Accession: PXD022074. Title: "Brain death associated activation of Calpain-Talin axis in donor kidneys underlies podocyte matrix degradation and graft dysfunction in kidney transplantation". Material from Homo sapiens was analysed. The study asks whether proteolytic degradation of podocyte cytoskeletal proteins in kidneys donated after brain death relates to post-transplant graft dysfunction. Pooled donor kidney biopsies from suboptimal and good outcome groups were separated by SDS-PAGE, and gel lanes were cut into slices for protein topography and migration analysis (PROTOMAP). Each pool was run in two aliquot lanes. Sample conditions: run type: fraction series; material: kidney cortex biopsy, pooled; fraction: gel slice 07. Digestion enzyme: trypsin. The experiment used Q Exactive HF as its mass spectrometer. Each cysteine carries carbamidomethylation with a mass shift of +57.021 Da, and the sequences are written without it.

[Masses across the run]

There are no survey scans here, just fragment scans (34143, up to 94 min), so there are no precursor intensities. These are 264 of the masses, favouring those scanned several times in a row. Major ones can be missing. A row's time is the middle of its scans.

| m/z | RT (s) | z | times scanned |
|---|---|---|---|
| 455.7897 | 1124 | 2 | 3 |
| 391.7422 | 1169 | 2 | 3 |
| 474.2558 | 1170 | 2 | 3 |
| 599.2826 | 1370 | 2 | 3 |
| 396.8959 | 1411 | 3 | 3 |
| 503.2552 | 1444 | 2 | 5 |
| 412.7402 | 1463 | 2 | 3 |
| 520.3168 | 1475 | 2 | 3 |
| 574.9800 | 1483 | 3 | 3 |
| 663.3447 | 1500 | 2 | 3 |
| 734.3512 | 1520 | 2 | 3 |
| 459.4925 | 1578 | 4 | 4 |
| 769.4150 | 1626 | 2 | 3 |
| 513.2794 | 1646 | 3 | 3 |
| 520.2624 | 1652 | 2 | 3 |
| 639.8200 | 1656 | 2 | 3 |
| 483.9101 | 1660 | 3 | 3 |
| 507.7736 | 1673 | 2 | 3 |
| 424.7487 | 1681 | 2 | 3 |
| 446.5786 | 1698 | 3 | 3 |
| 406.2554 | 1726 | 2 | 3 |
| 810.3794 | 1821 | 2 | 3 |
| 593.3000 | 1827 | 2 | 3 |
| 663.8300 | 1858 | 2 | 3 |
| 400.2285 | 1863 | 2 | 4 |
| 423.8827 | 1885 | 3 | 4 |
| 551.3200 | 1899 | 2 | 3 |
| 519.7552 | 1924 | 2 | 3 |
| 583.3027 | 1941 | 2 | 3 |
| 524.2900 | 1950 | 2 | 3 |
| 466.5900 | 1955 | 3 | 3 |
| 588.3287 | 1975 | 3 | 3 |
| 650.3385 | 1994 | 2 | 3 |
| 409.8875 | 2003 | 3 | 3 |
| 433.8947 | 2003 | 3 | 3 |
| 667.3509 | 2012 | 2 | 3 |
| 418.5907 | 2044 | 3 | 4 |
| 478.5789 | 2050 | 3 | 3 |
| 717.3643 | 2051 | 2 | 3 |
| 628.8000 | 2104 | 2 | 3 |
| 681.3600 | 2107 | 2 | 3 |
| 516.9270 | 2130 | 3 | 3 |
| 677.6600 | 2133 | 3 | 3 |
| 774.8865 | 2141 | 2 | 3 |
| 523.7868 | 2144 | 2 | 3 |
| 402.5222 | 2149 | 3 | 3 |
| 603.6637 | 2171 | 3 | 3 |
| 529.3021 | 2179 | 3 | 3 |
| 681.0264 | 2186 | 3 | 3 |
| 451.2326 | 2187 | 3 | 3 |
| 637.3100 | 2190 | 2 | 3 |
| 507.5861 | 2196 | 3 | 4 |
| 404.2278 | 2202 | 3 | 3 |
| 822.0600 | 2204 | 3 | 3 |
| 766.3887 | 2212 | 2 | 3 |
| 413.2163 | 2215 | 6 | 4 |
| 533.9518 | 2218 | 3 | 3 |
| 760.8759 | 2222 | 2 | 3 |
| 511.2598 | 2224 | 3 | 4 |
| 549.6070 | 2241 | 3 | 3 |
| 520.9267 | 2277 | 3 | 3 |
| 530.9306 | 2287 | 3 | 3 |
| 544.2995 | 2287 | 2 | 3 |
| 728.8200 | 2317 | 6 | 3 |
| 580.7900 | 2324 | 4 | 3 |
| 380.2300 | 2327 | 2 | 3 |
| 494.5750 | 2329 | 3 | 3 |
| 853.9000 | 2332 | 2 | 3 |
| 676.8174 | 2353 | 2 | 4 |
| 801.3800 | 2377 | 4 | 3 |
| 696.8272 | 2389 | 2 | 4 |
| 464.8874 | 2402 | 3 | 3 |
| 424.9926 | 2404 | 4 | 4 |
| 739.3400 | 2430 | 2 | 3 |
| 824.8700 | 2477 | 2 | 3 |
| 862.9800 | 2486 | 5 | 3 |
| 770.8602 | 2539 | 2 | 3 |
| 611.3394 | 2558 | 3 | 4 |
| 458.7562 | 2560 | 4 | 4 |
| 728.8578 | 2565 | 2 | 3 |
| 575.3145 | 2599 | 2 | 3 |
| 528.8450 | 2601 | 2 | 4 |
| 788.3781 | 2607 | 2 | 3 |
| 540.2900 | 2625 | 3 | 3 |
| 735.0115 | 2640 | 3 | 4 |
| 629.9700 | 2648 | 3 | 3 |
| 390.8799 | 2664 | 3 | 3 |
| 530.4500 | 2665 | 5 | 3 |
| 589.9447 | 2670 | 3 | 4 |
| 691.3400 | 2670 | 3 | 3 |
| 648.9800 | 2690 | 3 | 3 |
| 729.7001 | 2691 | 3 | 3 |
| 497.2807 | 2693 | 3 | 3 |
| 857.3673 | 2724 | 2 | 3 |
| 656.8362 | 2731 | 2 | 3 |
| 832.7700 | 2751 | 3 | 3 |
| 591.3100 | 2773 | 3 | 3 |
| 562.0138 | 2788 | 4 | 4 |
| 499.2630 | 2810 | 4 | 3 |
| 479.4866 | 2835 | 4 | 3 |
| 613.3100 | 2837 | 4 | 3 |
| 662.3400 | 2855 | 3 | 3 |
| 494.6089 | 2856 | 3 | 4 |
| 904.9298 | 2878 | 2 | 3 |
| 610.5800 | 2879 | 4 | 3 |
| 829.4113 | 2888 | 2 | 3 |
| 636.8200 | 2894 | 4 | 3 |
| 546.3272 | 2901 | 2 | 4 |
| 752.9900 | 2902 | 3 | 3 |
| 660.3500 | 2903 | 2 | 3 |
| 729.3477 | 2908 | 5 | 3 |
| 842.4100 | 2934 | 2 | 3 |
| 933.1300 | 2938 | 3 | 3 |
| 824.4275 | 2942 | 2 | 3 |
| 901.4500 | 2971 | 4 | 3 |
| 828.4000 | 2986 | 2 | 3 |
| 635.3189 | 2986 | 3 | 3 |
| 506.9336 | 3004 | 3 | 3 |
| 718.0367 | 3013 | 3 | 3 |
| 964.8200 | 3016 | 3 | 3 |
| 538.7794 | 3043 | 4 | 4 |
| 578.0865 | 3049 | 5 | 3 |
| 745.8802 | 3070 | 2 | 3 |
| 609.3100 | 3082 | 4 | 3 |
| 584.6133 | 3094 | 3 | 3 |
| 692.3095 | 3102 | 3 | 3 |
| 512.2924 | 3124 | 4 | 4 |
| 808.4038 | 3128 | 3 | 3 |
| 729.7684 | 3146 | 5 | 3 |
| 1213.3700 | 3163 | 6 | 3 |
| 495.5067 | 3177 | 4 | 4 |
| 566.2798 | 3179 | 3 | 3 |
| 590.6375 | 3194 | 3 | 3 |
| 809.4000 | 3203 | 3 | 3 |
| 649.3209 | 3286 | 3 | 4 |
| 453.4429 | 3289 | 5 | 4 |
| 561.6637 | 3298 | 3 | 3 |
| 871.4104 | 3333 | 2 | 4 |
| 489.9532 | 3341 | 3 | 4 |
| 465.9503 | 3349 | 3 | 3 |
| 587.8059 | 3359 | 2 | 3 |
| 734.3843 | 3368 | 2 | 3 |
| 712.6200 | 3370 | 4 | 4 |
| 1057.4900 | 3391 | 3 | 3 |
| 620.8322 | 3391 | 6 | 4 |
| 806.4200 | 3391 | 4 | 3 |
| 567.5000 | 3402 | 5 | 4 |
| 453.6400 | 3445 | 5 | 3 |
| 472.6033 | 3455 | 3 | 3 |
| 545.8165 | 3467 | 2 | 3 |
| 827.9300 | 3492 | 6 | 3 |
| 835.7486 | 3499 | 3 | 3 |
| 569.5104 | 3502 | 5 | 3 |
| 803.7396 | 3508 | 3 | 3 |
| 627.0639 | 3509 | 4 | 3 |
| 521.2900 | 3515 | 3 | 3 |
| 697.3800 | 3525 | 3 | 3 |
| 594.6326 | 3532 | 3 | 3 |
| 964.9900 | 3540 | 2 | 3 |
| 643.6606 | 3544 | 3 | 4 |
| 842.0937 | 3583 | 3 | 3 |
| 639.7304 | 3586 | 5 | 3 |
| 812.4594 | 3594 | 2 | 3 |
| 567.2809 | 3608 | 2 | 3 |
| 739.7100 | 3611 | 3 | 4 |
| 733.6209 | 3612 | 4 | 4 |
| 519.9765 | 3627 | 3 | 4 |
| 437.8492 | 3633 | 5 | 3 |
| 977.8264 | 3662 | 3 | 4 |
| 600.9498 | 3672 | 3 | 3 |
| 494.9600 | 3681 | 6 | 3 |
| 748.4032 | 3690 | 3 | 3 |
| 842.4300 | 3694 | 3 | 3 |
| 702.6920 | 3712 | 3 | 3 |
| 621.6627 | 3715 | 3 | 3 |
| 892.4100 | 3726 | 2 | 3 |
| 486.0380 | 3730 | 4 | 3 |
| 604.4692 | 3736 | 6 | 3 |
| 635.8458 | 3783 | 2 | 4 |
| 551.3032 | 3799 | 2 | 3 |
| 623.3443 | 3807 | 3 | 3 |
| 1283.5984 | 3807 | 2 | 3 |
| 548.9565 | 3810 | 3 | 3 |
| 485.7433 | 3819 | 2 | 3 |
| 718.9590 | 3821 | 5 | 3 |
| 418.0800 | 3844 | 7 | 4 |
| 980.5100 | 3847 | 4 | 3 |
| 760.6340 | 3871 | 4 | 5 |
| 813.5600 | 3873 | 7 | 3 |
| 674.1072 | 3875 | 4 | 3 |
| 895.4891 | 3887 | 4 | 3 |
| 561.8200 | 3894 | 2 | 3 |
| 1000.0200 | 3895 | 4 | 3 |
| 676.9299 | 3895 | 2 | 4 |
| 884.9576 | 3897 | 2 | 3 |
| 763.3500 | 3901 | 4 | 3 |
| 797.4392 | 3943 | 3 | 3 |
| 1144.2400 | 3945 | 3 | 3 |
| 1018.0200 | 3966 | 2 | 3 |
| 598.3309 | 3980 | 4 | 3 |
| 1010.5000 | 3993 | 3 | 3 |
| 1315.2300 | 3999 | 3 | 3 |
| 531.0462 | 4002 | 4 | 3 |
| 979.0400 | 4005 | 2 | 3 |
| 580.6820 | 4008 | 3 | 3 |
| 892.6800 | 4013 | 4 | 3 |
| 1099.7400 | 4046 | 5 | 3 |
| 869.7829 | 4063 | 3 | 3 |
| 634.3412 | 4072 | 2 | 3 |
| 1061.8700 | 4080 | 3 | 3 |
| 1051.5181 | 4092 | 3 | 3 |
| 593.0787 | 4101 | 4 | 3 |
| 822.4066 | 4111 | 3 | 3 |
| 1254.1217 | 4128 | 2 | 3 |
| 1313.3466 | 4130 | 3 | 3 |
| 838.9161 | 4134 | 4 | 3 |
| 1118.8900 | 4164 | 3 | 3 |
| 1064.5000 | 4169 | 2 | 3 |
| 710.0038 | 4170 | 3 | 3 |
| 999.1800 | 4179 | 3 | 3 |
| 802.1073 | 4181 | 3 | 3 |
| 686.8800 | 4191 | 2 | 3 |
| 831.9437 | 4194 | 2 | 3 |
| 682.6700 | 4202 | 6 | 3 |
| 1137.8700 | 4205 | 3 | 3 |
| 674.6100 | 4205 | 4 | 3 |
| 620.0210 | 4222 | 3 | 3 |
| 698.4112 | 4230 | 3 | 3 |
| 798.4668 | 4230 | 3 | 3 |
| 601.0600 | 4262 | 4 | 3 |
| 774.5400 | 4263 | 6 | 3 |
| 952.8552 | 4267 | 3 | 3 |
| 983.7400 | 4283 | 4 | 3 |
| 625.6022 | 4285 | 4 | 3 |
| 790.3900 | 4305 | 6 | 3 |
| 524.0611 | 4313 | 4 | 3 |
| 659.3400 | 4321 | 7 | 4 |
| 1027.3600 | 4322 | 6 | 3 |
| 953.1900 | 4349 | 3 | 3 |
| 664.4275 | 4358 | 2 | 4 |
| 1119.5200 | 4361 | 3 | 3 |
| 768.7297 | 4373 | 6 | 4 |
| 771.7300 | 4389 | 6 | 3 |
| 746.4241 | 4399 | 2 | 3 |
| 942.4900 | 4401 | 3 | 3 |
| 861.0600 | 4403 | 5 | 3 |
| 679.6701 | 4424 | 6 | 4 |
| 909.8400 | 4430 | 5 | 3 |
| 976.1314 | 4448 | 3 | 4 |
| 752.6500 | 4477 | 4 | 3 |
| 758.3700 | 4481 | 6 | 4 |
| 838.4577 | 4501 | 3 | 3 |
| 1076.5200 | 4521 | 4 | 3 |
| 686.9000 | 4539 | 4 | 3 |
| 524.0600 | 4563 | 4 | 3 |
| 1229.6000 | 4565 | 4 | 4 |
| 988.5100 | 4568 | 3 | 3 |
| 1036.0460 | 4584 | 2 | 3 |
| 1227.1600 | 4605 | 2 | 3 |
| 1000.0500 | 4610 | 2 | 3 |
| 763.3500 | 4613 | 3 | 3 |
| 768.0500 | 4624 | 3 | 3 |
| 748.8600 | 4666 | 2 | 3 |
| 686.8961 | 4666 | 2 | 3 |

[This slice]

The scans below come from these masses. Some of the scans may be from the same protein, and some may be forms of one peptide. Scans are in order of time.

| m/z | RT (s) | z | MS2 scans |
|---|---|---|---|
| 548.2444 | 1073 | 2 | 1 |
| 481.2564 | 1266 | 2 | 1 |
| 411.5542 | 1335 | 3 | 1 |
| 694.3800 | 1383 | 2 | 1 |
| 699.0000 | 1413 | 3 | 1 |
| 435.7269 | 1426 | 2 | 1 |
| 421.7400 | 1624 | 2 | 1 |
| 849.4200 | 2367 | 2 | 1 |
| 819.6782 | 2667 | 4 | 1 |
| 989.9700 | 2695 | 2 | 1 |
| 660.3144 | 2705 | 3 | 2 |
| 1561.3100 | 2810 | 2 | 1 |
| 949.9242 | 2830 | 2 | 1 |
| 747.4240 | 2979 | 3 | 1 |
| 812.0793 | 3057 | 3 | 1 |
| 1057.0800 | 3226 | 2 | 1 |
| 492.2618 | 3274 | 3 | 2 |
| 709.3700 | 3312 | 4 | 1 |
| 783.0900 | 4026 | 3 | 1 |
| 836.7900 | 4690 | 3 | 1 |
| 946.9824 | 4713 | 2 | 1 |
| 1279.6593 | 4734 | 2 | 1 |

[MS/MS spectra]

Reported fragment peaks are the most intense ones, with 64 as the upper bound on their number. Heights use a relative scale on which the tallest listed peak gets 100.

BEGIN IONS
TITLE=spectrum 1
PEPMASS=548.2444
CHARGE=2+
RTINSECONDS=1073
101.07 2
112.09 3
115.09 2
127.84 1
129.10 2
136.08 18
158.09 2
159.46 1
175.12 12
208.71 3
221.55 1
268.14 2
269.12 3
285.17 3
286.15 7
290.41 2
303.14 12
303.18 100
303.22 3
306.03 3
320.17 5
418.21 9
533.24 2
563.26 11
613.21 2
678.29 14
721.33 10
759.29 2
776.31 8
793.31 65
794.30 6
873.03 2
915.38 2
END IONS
Possible sequences:
#1 YRQDDDQR [very high, 99%]
Fragment matches: 101.07: immonium Q; 112.09: immonium R-NH3; 136.08: immonium Y; 158.09: y1-NH3; 175.12: y1; 285.17: y2-H2O; 286.15: y2-NH3; 303.14: b2-NH3; 303.18: y2; 320.17: b2; 418.21: y3; 533.24: y4; 563.26: b4; 678.29: b5; 759.29: y6-NH3; 793.31: b6; 915.38: y7-NH3

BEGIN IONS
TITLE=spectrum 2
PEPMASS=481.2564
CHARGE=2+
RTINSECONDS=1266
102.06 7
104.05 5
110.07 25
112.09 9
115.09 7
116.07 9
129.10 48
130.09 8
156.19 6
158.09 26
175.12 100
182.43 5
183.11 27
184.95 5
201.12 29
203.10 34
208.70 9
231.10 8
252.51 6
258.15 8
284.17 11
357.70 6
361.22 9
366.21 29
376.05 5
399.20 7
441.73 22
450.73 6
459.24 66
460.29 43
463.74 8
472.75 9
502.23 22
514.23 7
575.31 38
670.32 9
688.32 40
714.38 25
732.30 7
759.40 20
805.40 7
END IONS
Possible sequences:
#1 TERDVSVR [very high, 99%]
Fragment matches: 102.06: immonium E; 112.09: immonium R-NH3; 158.09: y1-NH3; 175.12: y1; 203.10: a2; 231.10: b2; 357.70: y6-NH3^2; 361.22: y3; 366.21: y6^2; 460.29: y4; 472.75: precursor-NH3^2; 502.23: b4; 575.31: y5; 670.32: b6-H2O; 688.32: b6; 714.38: y6-NH3

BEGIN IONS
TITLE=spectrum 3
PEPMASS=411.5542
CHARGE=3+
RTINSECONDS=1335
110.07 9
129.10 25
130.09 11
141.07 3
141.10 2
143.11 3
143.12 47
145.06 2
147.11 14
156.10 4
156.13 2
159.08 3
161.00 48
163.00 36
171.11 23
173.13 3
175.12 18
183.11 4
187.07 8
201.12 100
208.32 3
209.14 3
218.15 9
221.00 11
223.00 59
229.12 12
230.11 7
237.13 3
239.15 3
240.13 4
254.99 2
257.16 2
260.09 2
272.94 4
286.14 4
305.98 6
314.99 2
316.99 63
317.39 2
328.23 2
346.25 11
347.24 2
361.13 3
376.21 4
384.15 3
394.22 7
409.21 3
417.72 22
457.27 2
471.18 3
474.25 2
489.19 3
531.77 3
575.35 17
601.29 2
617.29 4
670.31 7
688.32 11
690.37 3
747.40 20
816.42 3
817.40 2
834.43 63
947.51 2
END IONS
Possible sequences:
#1 VADISGDTQKAK [very high, 99%]
Fragment matches: 129.10: y1-H2O; 130.09: y1-NH3; 143.12: a2; 145.06: internal-SG; 147.11: y1; 159.08: internal-AD-CO; 171.11: b2; 187.07: internal-AD; 201.12: y2-NH3; 218.15: y2; 229.12: internal-DI; 230.11: internal-TQ; 257.16: internal-QK; 260.09: internal-SGD; 286.14: b3; 328.23: y3-H2O; 346.25: y3; 361.13: internal-SGDT; 409.21: y8-NH3^2; 417.72: y8^2; 457.27: y4-NH3; 531.77: y10^2; 575.35: y5; 690.37: y6; 747.40: y7; 816.42: y8-H2O; 817.40: y8-NH3; 834.43: y8; 947.51: y9

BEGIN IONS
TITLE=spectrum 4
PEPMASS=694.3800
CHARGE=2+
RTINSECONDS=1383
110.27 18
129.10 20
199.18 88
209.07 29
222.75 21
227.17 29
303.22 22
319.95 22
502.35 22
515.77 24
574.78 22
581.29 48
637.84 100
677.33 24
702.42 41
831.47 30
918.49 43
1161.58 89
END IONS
Possible sequences:
#1 ILDQSEAEKARK [very high, 99%]
Fragment matches: 129.10: y1-H2O; 199.18: a2; 227.17: b2; 303.22: y2; 502.35: y4; 581.29: y10^2; 637.84: y11^2; 702.42: y6; 831.47: y7; 918.49: y8; 1161.58: y10

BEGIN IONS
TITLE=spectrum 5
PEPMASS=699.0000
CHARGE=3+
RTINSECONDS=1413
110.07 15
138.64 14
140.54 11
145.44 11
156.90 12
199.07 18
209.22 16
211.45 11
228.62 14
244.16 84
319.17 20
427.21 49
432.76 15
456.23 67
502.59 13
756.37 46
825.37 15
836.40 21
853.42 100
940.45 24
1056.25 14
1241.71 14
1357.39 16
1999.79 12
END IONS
Possible sequences:
#1 ESLSTHTSPSQSPNSVHGSR [high, 90%]
Fragment matches: 110.07: immonium H; 199.07: b2-H2O; 228.62: y4^2; 319.17: y3; 427.21: y8^2; 456.23: y4; 756.37: b7; 825.37: b8-H2O; 836.40: y8-NH3; 853.42: y8; 940.45: b9

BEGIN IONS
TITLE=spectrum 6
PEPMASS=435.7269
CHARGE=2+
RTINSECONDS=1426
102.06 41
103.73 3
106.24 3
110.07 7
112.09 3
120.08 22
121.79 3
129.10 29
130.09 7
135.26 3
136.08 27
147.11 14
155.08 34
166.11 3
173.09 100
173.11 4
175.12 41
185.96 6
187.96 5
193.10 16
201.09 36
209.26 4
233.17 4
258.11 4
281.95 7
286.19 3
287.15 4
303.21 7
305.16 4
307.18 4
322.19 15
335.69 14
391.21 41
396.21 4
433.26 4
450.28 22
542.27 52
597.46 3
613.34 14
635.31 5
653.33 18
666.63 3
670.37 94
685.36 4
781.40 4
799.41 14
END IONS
Possible sequences:
#1 AEGYFRK [very high, 99%]
Fragment matches: 102.06: immonium E; 112.09: immonium R-NH3; 120.08: immonium F; 129.10: y1-H2O; 130.09: y1-NH3; 136.08: immonium Y; 147.11: y1; 173.09: a2; 201.09: b2; 258.11: b3; 286.19: y2-NH3; 303.21: y2; 307.18: y4^2; 335.69: y5^2; 391.21: y6-H2O^2; 433.26: y3-NH3; 450.28: y3; 613.34: y4; 670.37: y5; 781.40: y6-H2O; 799.41: y6

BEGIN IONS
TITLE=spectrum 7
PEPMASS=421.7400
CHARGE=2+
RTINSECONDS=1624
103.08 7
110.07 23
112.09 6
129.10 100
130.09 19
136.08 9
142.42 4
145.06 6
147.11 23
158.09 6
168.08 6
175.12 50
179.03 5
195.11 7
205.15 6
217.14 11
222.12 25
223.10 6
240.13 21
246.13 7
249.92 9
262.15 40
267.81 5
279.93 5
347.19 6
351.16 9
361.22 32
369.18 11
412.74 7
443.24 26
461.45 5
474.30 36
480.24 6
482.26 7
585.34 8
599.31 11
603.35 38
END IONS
Possible sequences:
#1 (-17.03)-QKELVSR [very high, 99%]
Fragment matches: 112.09: immonium R-NH3; 158.09: y1-NH3; 175.12: y1; 222.12: b2-H2O; 240.13: b2; 262.15: y2; 351.16: b3-H2O; 361.22: y3; 369.18: b3; 474.30: y4; 482.26: b4; 585.34: y5-H2O; 603.35: y5

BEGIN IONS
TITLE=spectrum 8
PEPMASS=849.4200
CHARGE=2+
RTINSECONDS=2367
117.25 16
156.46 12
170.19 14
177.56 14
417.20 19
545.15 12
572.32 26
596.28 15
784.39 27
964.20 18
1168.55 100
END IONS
Possible sequences:
#1 VSTEIPASEPDGPSVGR [high, 90%]
Fragment matches: 417.20: b4; 572.32: y6; 784.39: y8; 1168.55: y12

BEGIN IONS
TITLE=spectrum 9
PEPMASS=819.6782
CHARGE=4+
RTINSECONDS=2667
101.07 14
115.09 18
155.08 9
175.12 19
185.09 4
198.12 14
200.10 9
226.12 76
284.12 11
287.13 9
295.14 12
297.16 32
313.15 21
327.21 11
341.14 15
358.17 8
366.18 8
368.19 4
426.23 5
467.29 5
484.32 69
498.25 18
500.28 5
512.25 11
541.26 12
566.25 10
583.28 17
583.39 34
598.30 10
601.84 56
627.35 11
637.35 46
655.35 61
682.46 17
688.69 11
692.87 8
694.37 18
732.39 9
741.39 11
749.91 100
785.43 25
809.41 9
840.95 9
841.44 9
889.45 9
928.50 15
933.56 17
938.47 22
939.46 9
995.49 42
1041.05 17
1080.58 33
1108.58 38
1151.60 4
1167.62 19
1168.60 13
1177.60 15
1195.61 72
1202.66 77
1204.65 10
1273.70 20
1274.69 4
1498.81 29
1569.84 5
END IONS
Possible sequences:
#1 RVASGPSPGEGISPQSAQAPQAPGDNHVVPVLR [very high, 99%]
Fragment matches: 101.07: immonium Q; 155.08: internal-GP; 175.12: y1; 185.09: internal-PS; 198.12: internal-PQ-CO; 200.10: internal-AQ; 226.12: internal-PQ; 284.12: internal-PGE; 287.13: internal-QSA; 295.14: internal-SPQ-H2O; 297.16: internal-QAP; 313.15: internal-SPQ; 327.21: b3; 341.14: internal-PGEG; 358.17: internal-SAQA; 368.19: b8-NH3^2; 426.23: internal-ISPQ; 467.29: y8^2; 484.32: y4; 498.25: b11^2; 500.28: y14^3; 512.25: internal-PQSAQ; 541.26: internal-PGEGIS; 566.25: internal-PQAPGD; 583.28: internal-PQSAQA; 583.39: y5; 598.30: b13^2; 601.84: y11^2; 637.35: y12^2; 655.35: b7; 682.46: y6; 692.87: y13-NH3^2; 694.37: y20^3; 741.39: y14-NH3^2; 749.91: y14^2; 785.43: y15^2; 889.45: b19^2; 928.50: y18^2; 933.56: y8; 938.47: b10; 995.49: b11; 1041.05: y20^2; 1080.58: a12; 1108.58: b12; 1167.62: a13; 1177.60: b13-H2O; 1195.61: b13; 1202.66: y11; 1273.70: y12; 1498.81: y14; 1569.84: y15

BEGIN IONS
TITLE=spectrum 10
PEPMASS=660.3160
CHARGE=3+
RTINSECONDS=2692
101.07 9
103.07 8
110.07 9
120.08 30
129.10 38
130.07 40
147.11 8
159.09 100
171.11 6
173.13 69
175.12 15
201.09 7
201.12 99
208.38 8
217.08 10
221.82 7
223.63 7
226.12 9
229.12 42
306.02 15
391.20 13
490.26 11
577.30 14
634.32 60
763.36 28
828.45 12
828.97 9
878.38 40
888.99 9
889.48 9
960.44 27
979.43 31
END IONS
Possible sequences:
#1 DLIDKQTWTDEGSVSER [very high, 99%]
Fragment matches: 101.07: immonium Q; 159.09: immonium W; 175.12: y1; 201.12: a2; 217.08: internal-TD; 229.12: b2; 391.20: y3; 490.26: y4; 577.30: y5; 634.32: y6; 763.36: y7; 878.38: y8; 979.43: y9

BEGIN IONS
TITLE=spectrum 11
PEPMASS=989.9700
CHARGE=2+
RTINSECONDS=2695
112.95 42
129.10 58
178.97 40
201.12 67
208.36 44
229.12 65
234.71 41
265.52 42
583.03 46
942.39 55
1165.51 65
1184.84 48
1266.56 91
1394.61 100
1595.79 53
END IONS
Possible sequences:
#1 DLIDKQTWTDEGSVSER [high, 90%]
Fragment matches: 201.12: a2; 229.12: b2; 1165.51: y10; 1266.56: y11; 1394.61: y12

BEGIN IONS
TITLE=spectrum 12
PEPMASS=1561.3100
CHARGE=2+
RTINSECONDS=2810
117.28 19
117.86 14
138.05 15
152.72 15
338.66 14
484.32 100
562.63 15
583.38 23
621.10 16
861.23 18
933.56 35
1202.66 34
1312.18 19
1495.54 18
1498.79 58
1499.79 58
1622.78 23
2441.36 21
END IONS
Possible sequences:
#1 VASGPSPGEGISPQSAQAPQAPGDNHVVPVLR selected as M+2 [low, 50%]
#2 other [low, 50%]
Fragment matches: 484.32: y4; 933.56: y8; 1202.66: y11

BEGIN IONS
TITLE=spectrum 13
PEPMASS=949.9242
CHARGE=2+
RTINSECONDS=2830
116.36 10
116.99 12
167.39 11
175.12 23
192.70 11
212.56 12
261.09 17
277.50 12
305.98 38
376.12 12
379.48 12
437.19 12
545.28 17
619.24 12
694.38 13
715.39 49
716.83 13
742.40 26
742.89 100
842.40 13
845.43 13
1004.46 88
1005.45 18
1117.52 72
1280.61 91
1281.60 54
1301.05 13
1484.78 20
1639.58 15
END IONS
Possible sequences:
#1 MEDSGVYLCEGINQAGR [very high, 99%]
Fragment matches: 175.12: y1; 261.09: b2; 376.12: b3; 545.28: y5; 619.24: b6; 715.39: y7; 1004.46: y9; 1117.52: y10; 1280.61: y11

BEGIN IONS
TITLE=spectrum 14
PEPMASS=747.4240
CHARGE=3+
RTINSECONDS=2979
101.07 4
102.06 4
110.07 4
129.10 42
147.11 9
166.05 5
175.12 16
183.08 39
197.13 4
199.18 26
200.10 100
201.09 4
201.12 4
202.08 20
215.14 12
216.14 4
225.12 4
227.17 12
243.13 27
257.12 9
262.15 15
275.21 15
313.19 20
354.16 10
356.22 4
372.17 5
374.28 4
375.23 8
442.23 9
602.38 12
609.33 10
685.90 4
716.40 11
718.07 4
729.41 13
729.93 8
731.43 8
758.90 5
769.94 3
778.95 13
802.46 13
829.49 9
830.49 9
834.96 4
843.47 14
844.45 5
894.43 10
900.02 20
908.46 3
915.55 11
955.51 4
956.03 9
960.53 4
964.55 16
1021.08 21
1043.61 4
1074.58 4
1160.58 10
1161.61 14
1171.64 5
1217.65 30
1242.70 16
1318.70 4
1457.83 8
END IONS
Possible sequences:
#1 AQLELEVSKAQQLAEVEVKK [very high, 99%]
Fragment matches: 101.07: immonium Q; 102.06: immonium E; 129.10: y1-H2O; 147.11: y1; 183.08: b2-NH3; 200.10: b2; 201.09: internal-AE; 215.14: internal-LE-CO; 216.14: internal-SK; 225.12: internal-LE-H2O; 243.13: internal-LE; 257.12: internal-QQ; 275.21: y2; 313.19: b3; 354.16: internal-ELE-H2O; 356.22: internal-LEL; 372.17: internal-ELE; 374.28: y3; 442.23: b4; 602.38: y5; 685.90: y12^2; 729.41: y13^2; 731.43: y6; 769.94: y14-H2O^2; 778.95: y14^2; 802.46: y7; 834.96: y15-NH3^2; 843.47: y15^2; 900.02: y16^2; 915.55: y8; 956.03: y17-NH3^2; 964.55: y17^2; 1021.08: y18^2; 1043.61: y9; 1242.70: y11; 1457.83: y13

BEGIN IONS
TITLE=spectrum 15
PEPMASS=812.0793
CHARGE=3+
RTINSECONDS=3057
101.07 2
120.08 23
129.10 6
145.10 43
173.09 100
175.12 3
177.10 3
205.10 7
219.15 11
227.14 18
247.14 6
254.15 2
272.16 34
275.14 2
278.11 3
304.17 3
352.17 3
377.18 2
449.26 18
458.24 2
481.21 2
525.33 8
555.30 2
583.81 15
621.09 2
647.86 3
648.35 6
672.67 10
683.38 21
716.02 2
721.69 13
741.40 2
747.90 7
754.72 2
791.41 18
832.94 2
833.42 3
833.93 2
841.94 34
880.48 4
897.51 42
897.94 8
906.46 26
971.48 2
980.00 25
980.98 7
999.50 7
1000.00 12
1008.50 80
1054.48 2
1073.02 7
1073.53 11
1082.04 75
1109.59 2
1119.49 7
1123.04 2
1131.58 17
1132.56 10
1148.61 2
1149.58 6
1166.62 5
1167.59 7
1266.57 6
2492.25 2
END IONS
Possible sequences:
#1 TAVFGFETSEAKGPDGMALPRPR [very high, 99%]
Fragment matches: 120.08: immonium F; 145.10: a2; 173.09: b2; 175.12: y1; 177.10: internal-FG-CO; 205.10: internal-FG; 219.15: internal-VF-CO; 247.14: internal-VF; 254.15: b3-H2O; 272.16: b3; 304.17: internal-VFG; 352.17: internal-FGF; 449.26: y8^2; 458.24: b5-H2O; 525.33: y4; 555.30: y10^2; 583.81: y11^2; 647.86: y12^2; 683.38: y13^2; 721.69: y20^3; 747.90: y14^2; 754.72: y21^3; 791.41: y15^2; 832.94: y16-H2O^2; 833.42: y16-NH3^2; 841.94: y16^2; 880.48: y8-NH3; 897.51: y8; 897.94: y17-NH3^2; 906.46: y17^2; 971.48: y18-NH3^2; 980.00: y18^2; 999.50: y19-H2O^2; 1000.00: y19-NH3^2; 1008.50: y19^2; 1073.02: b21-H2O^2; 1082.04: b21^2; 1109.59: y10; 1131.58: y21^2; 1148.61: y11-H2O; 1149.58: y11-NH3; 1166.62: y11

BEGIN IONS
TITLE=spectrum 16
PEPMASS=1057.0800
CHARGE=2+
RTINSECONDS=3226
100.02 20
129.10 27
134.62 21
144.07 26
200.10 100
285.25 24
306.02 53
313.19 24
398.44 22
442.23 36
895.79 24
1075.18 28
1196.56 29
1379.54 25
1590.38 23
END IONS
Possible sequences:
#1 AQLELEVSKAQQLAEVEVK selected as M+1 [low, 55%]
#2 other [low, 45%]
Fragment matches: 129.10: y1-H2O; 200.10: b2; 313.19: b3; 442.23: b4

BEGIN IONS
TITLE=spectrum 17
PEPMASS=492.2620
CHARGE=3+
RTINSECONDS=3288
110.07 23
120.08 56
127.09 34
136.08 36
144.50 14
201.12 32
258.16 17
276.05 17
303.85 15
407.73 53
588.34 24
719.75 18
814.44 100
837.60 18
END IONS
Possible sequences: unassigned

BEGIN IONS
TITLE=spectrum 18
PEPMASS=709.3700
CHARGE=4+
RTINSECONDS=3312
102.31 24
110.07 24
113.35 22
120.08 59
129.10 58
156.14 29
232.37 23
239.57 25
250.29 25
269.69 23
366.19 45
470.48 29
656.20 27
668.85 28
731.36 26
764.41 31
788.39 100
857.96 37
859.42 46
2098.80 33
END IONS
Possible sequences:
#1 FKQM(+15.99)TEAIGPSTIRDLAVAGPEMQVK selected as M+1 [low, 50%]
#2 FKQMTEAIGP(+15.99)STIRDLAVAGPEMQVK selected as M+1 [very low, 5%]
#3 other [low, 45%]
Fragment matches for the first candidate: 120.08: immonium F; 129.10: y1-H2O; 366.19: y6^2; 788.39: y7; 857.96: y16^2; 859.42: y8

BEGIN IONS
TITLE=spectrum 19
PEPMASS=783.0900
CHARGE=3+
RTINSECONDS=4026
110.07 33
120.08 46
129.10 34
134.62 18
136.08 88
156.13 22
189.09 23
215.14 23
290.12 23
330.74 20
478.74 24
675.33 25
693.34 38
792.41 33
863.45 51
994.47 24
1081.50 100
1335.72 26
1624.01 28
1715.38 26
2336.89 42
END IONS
Possible sequences:
#1 ARKELLELEALSMAVESTGTAK [low, 60%]
#2 other [low, 40%]
Fragment matches: 129.10: y1-H2O; 290.12: internal-SMA; 675.33: y7-H2O; 693.34: y7; 792.41: y8; 863.45: y9; 994.47: y10; 1081.50: y11

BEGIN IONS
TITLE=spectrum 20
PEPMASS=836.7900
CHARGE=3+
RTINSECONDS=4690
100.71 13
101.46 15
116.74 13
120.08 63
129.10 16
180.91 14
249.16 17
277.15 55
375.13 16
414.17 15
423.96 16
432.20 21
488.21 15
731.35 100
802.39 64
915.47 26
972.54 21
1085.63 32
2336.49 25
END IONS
Possible sequences:
#1 LYLPKETCLITFLLAGIECPR selected as M+1 [high, 90%]
Fragment matches: 120.08: immonium F; 249.16: a2; 277.15: b2; 432.20: y3; 731.35: y6; 802.39: y7; 915.47: y8

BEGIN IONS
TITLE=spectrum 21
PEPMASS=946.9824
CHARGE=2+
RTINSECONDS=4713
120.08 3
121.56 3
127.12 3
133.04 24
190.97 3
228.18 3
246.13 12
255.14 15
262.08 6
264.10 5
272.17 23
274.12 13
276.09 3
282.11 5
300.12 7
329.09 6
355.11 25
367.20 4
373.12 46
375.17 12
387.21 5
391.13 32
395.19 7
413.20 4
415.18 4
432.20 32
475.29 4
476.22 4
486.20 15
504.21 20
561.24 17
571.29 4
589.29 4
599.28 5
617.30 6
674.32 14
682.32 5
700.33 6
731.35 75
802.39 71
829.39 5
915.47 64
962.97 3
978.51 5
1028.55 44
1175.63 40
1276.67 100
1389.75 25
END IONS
Possible sequences:
#1 ETCLITFLLAGIECPR [very high, 99%]
Fragment matches: 120.08: immonium F; 133.04: immonium C(cam); 246.13: internal-CL-CO; 255.14: y2-NH3; 262.08: internal-TC; 272.17: y2; 274.12: internal-CL; 373.12: b3-H2O; 375.17: internal-TCL; 387.21: internal-CLI; 391.13: b3; 415.18: y3-NH3; 432.20: y3; 475.29: internal-LITF; 476.22: a4; 486.20: b4-H2O; 504.21: b4; 561.24: y4; 599.28: b5-H2O; 617.30: b5; 674.32: y5; 700.33: b6-H2O; 731.35: y6; 802.39: y7; 915.47: y8; 978.51: b8; 1028.55: y9; 1175.63: y10; 1276.67: y11; 1389.75: y12

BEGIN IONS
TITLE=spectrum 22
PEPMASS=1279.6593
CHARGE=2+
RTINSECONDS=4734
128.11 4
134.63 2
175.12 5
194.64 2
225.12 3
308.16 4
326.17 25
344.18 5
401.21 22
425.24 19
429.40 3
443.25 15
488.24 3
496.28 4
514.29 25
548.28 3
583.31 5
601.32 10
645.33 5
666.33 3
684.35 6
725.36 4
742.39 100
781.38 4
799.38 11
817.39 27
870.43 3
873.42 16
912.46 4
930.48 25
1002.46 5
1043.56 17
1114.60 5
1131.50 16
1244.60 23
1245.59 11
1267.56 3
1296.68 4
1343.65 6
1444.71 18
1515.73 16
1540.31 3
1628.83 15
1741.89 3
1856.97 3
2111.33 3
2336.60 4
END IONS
Possible sequences:
#1 (+42.01)-LSTVASTDILATVLEEMPPFPER [high, 90%]
Fragment matches: 128.11: a1; 175.12: y1; 225.12: b2-H2O; 326.17: b3-H2O; 344.18: b3; 401.21: y3; 425.24: b4-H2O; 443.25: b4; 496.28: b5-H2O; 514.29: b5; 548.28: y4; 583.31: b6-H2O; 601.32: b6; 645.33: y5; 684.35: b7-H2O; 725.36: y6-NH3; 742.39: y6; 799.38: b8-H2O; 817.39: b8; 873.42: y7; 912.46: b9-H2O; 930.48: b9; 1002.46: y8; 1043.56: b10; 1114.60: b11; 1131.50: y9; 1244.60: y10; 1296.68: b13-H2O; 1343.65: y11; 1444.71: y12; 1515.73: y13; 1628.83: y14; 1741.89: y15; 1856.97: y16

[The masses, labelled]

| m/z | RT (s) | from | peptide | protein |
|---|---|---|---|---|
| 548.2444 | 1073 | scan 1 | YRQDDDQR | SND1 |
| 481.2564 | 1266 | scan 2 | TERDVSVR | AP2A2 (or a close relative) |
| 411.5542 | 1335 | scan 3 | VADISGDTQKAK | SND1 |
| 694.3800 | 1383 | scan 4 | ILDQSEAEKARK | MVP |
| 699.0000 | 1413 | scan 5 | ESLSTHTSPSQSPNSVHGSR | RBSN |
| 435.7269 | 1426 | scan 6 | AEGYFRK | ERAP1 (or a close relative) |
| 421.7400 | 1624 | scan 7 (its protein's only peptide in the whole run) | (-17.03)-QKELVSR | AQP3 (rests on one peptide) |
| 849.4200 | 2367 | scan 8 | VSTEIPASEPDGPSVGR | MAPT |
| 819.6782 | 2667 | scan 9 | RVASGPSPGEGISPQSAQAPQAPGDNHVVPVLR | MVP |
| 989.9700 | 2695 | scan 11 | DLIDKQTWTDEGSVSER | ERAP1 |
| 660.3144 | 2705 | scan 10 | DLIDKQTWTDEGSVSER | ERAP1 |
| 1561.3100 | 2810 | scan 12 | VASGPSPGEGISPQSAQAPQAPGDNHVVPVLR selected as M+2 (uncertain) | MVP, if the peptide is right |
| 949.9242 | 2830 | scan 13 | MEDSGVYLCEGINQAGR | VCAM1 |
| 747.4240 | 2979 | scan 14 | AQLELEVSKAQQLAEVEVKK | MVP |
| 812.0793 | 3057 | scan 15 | TAVFGFETSEAKGPDGMALPRPR | MVP |
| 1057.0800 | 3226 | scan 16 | AQLELEVSKAQQLAEVEVK selected as M+1 (uncertain) | MVP, if the peptide is right |
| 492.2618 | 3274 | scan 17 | unlabelled | - |
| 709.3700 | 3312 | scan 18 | FKQM(+15.99)TEAIGPSTIRDLAVAGPEMQVK selected as M+1 (uncertain) | MVP, if the peptide is right |
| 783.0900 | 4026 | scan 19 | ARKELLELEALSMAVESTGTAK (uncertain) | MVP, if the peptide is right |
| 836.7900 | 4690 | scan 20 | LYLPKETCLITFLLAGIECPR selected as M+1 | SND1 |
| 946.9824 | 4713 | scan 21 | ETCLITFLLAGIECPR | SND1 |
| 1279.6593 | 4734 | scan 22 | (+42.01)-LSTVASTDILATVLEEMPPFPER | AP2A2 |

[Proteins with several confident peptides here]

- Scans 1, 3, 20 and 21: 4 peptides of Staphylococcal nuclease domain-containing protein 1 (SND1, Q7KZF4). These scans cover residues 465-472, 504-515 and 542-562 of its 910 residues.
- Scans 2 and 22: 2 peptides of AP-2 complex subunit alpha-2 (AP2A2, O94973). These scans cover residues 378-385 and 585-607 of its 939 residues. 1 of the peptides could also come from a close relative.
- Scans 4, 9, 14 and 15: 4 peptides of Major vault protein (MVP, Q14764). These scans cover residues 601-623, 693-704, 775-794 and 861-893 of its 893 residues. Scans 12, 16, 18 and 19 may belong here too.
- Scans 6, 10 and 11: 2 peptides of Endoplasmic reticulum aminopeptidase 1 (ERAP1, Q9NZ08). These scans cover residues 709-725 and 747-753 of its 941 residues. 1 of the peptides could also come from a close relative.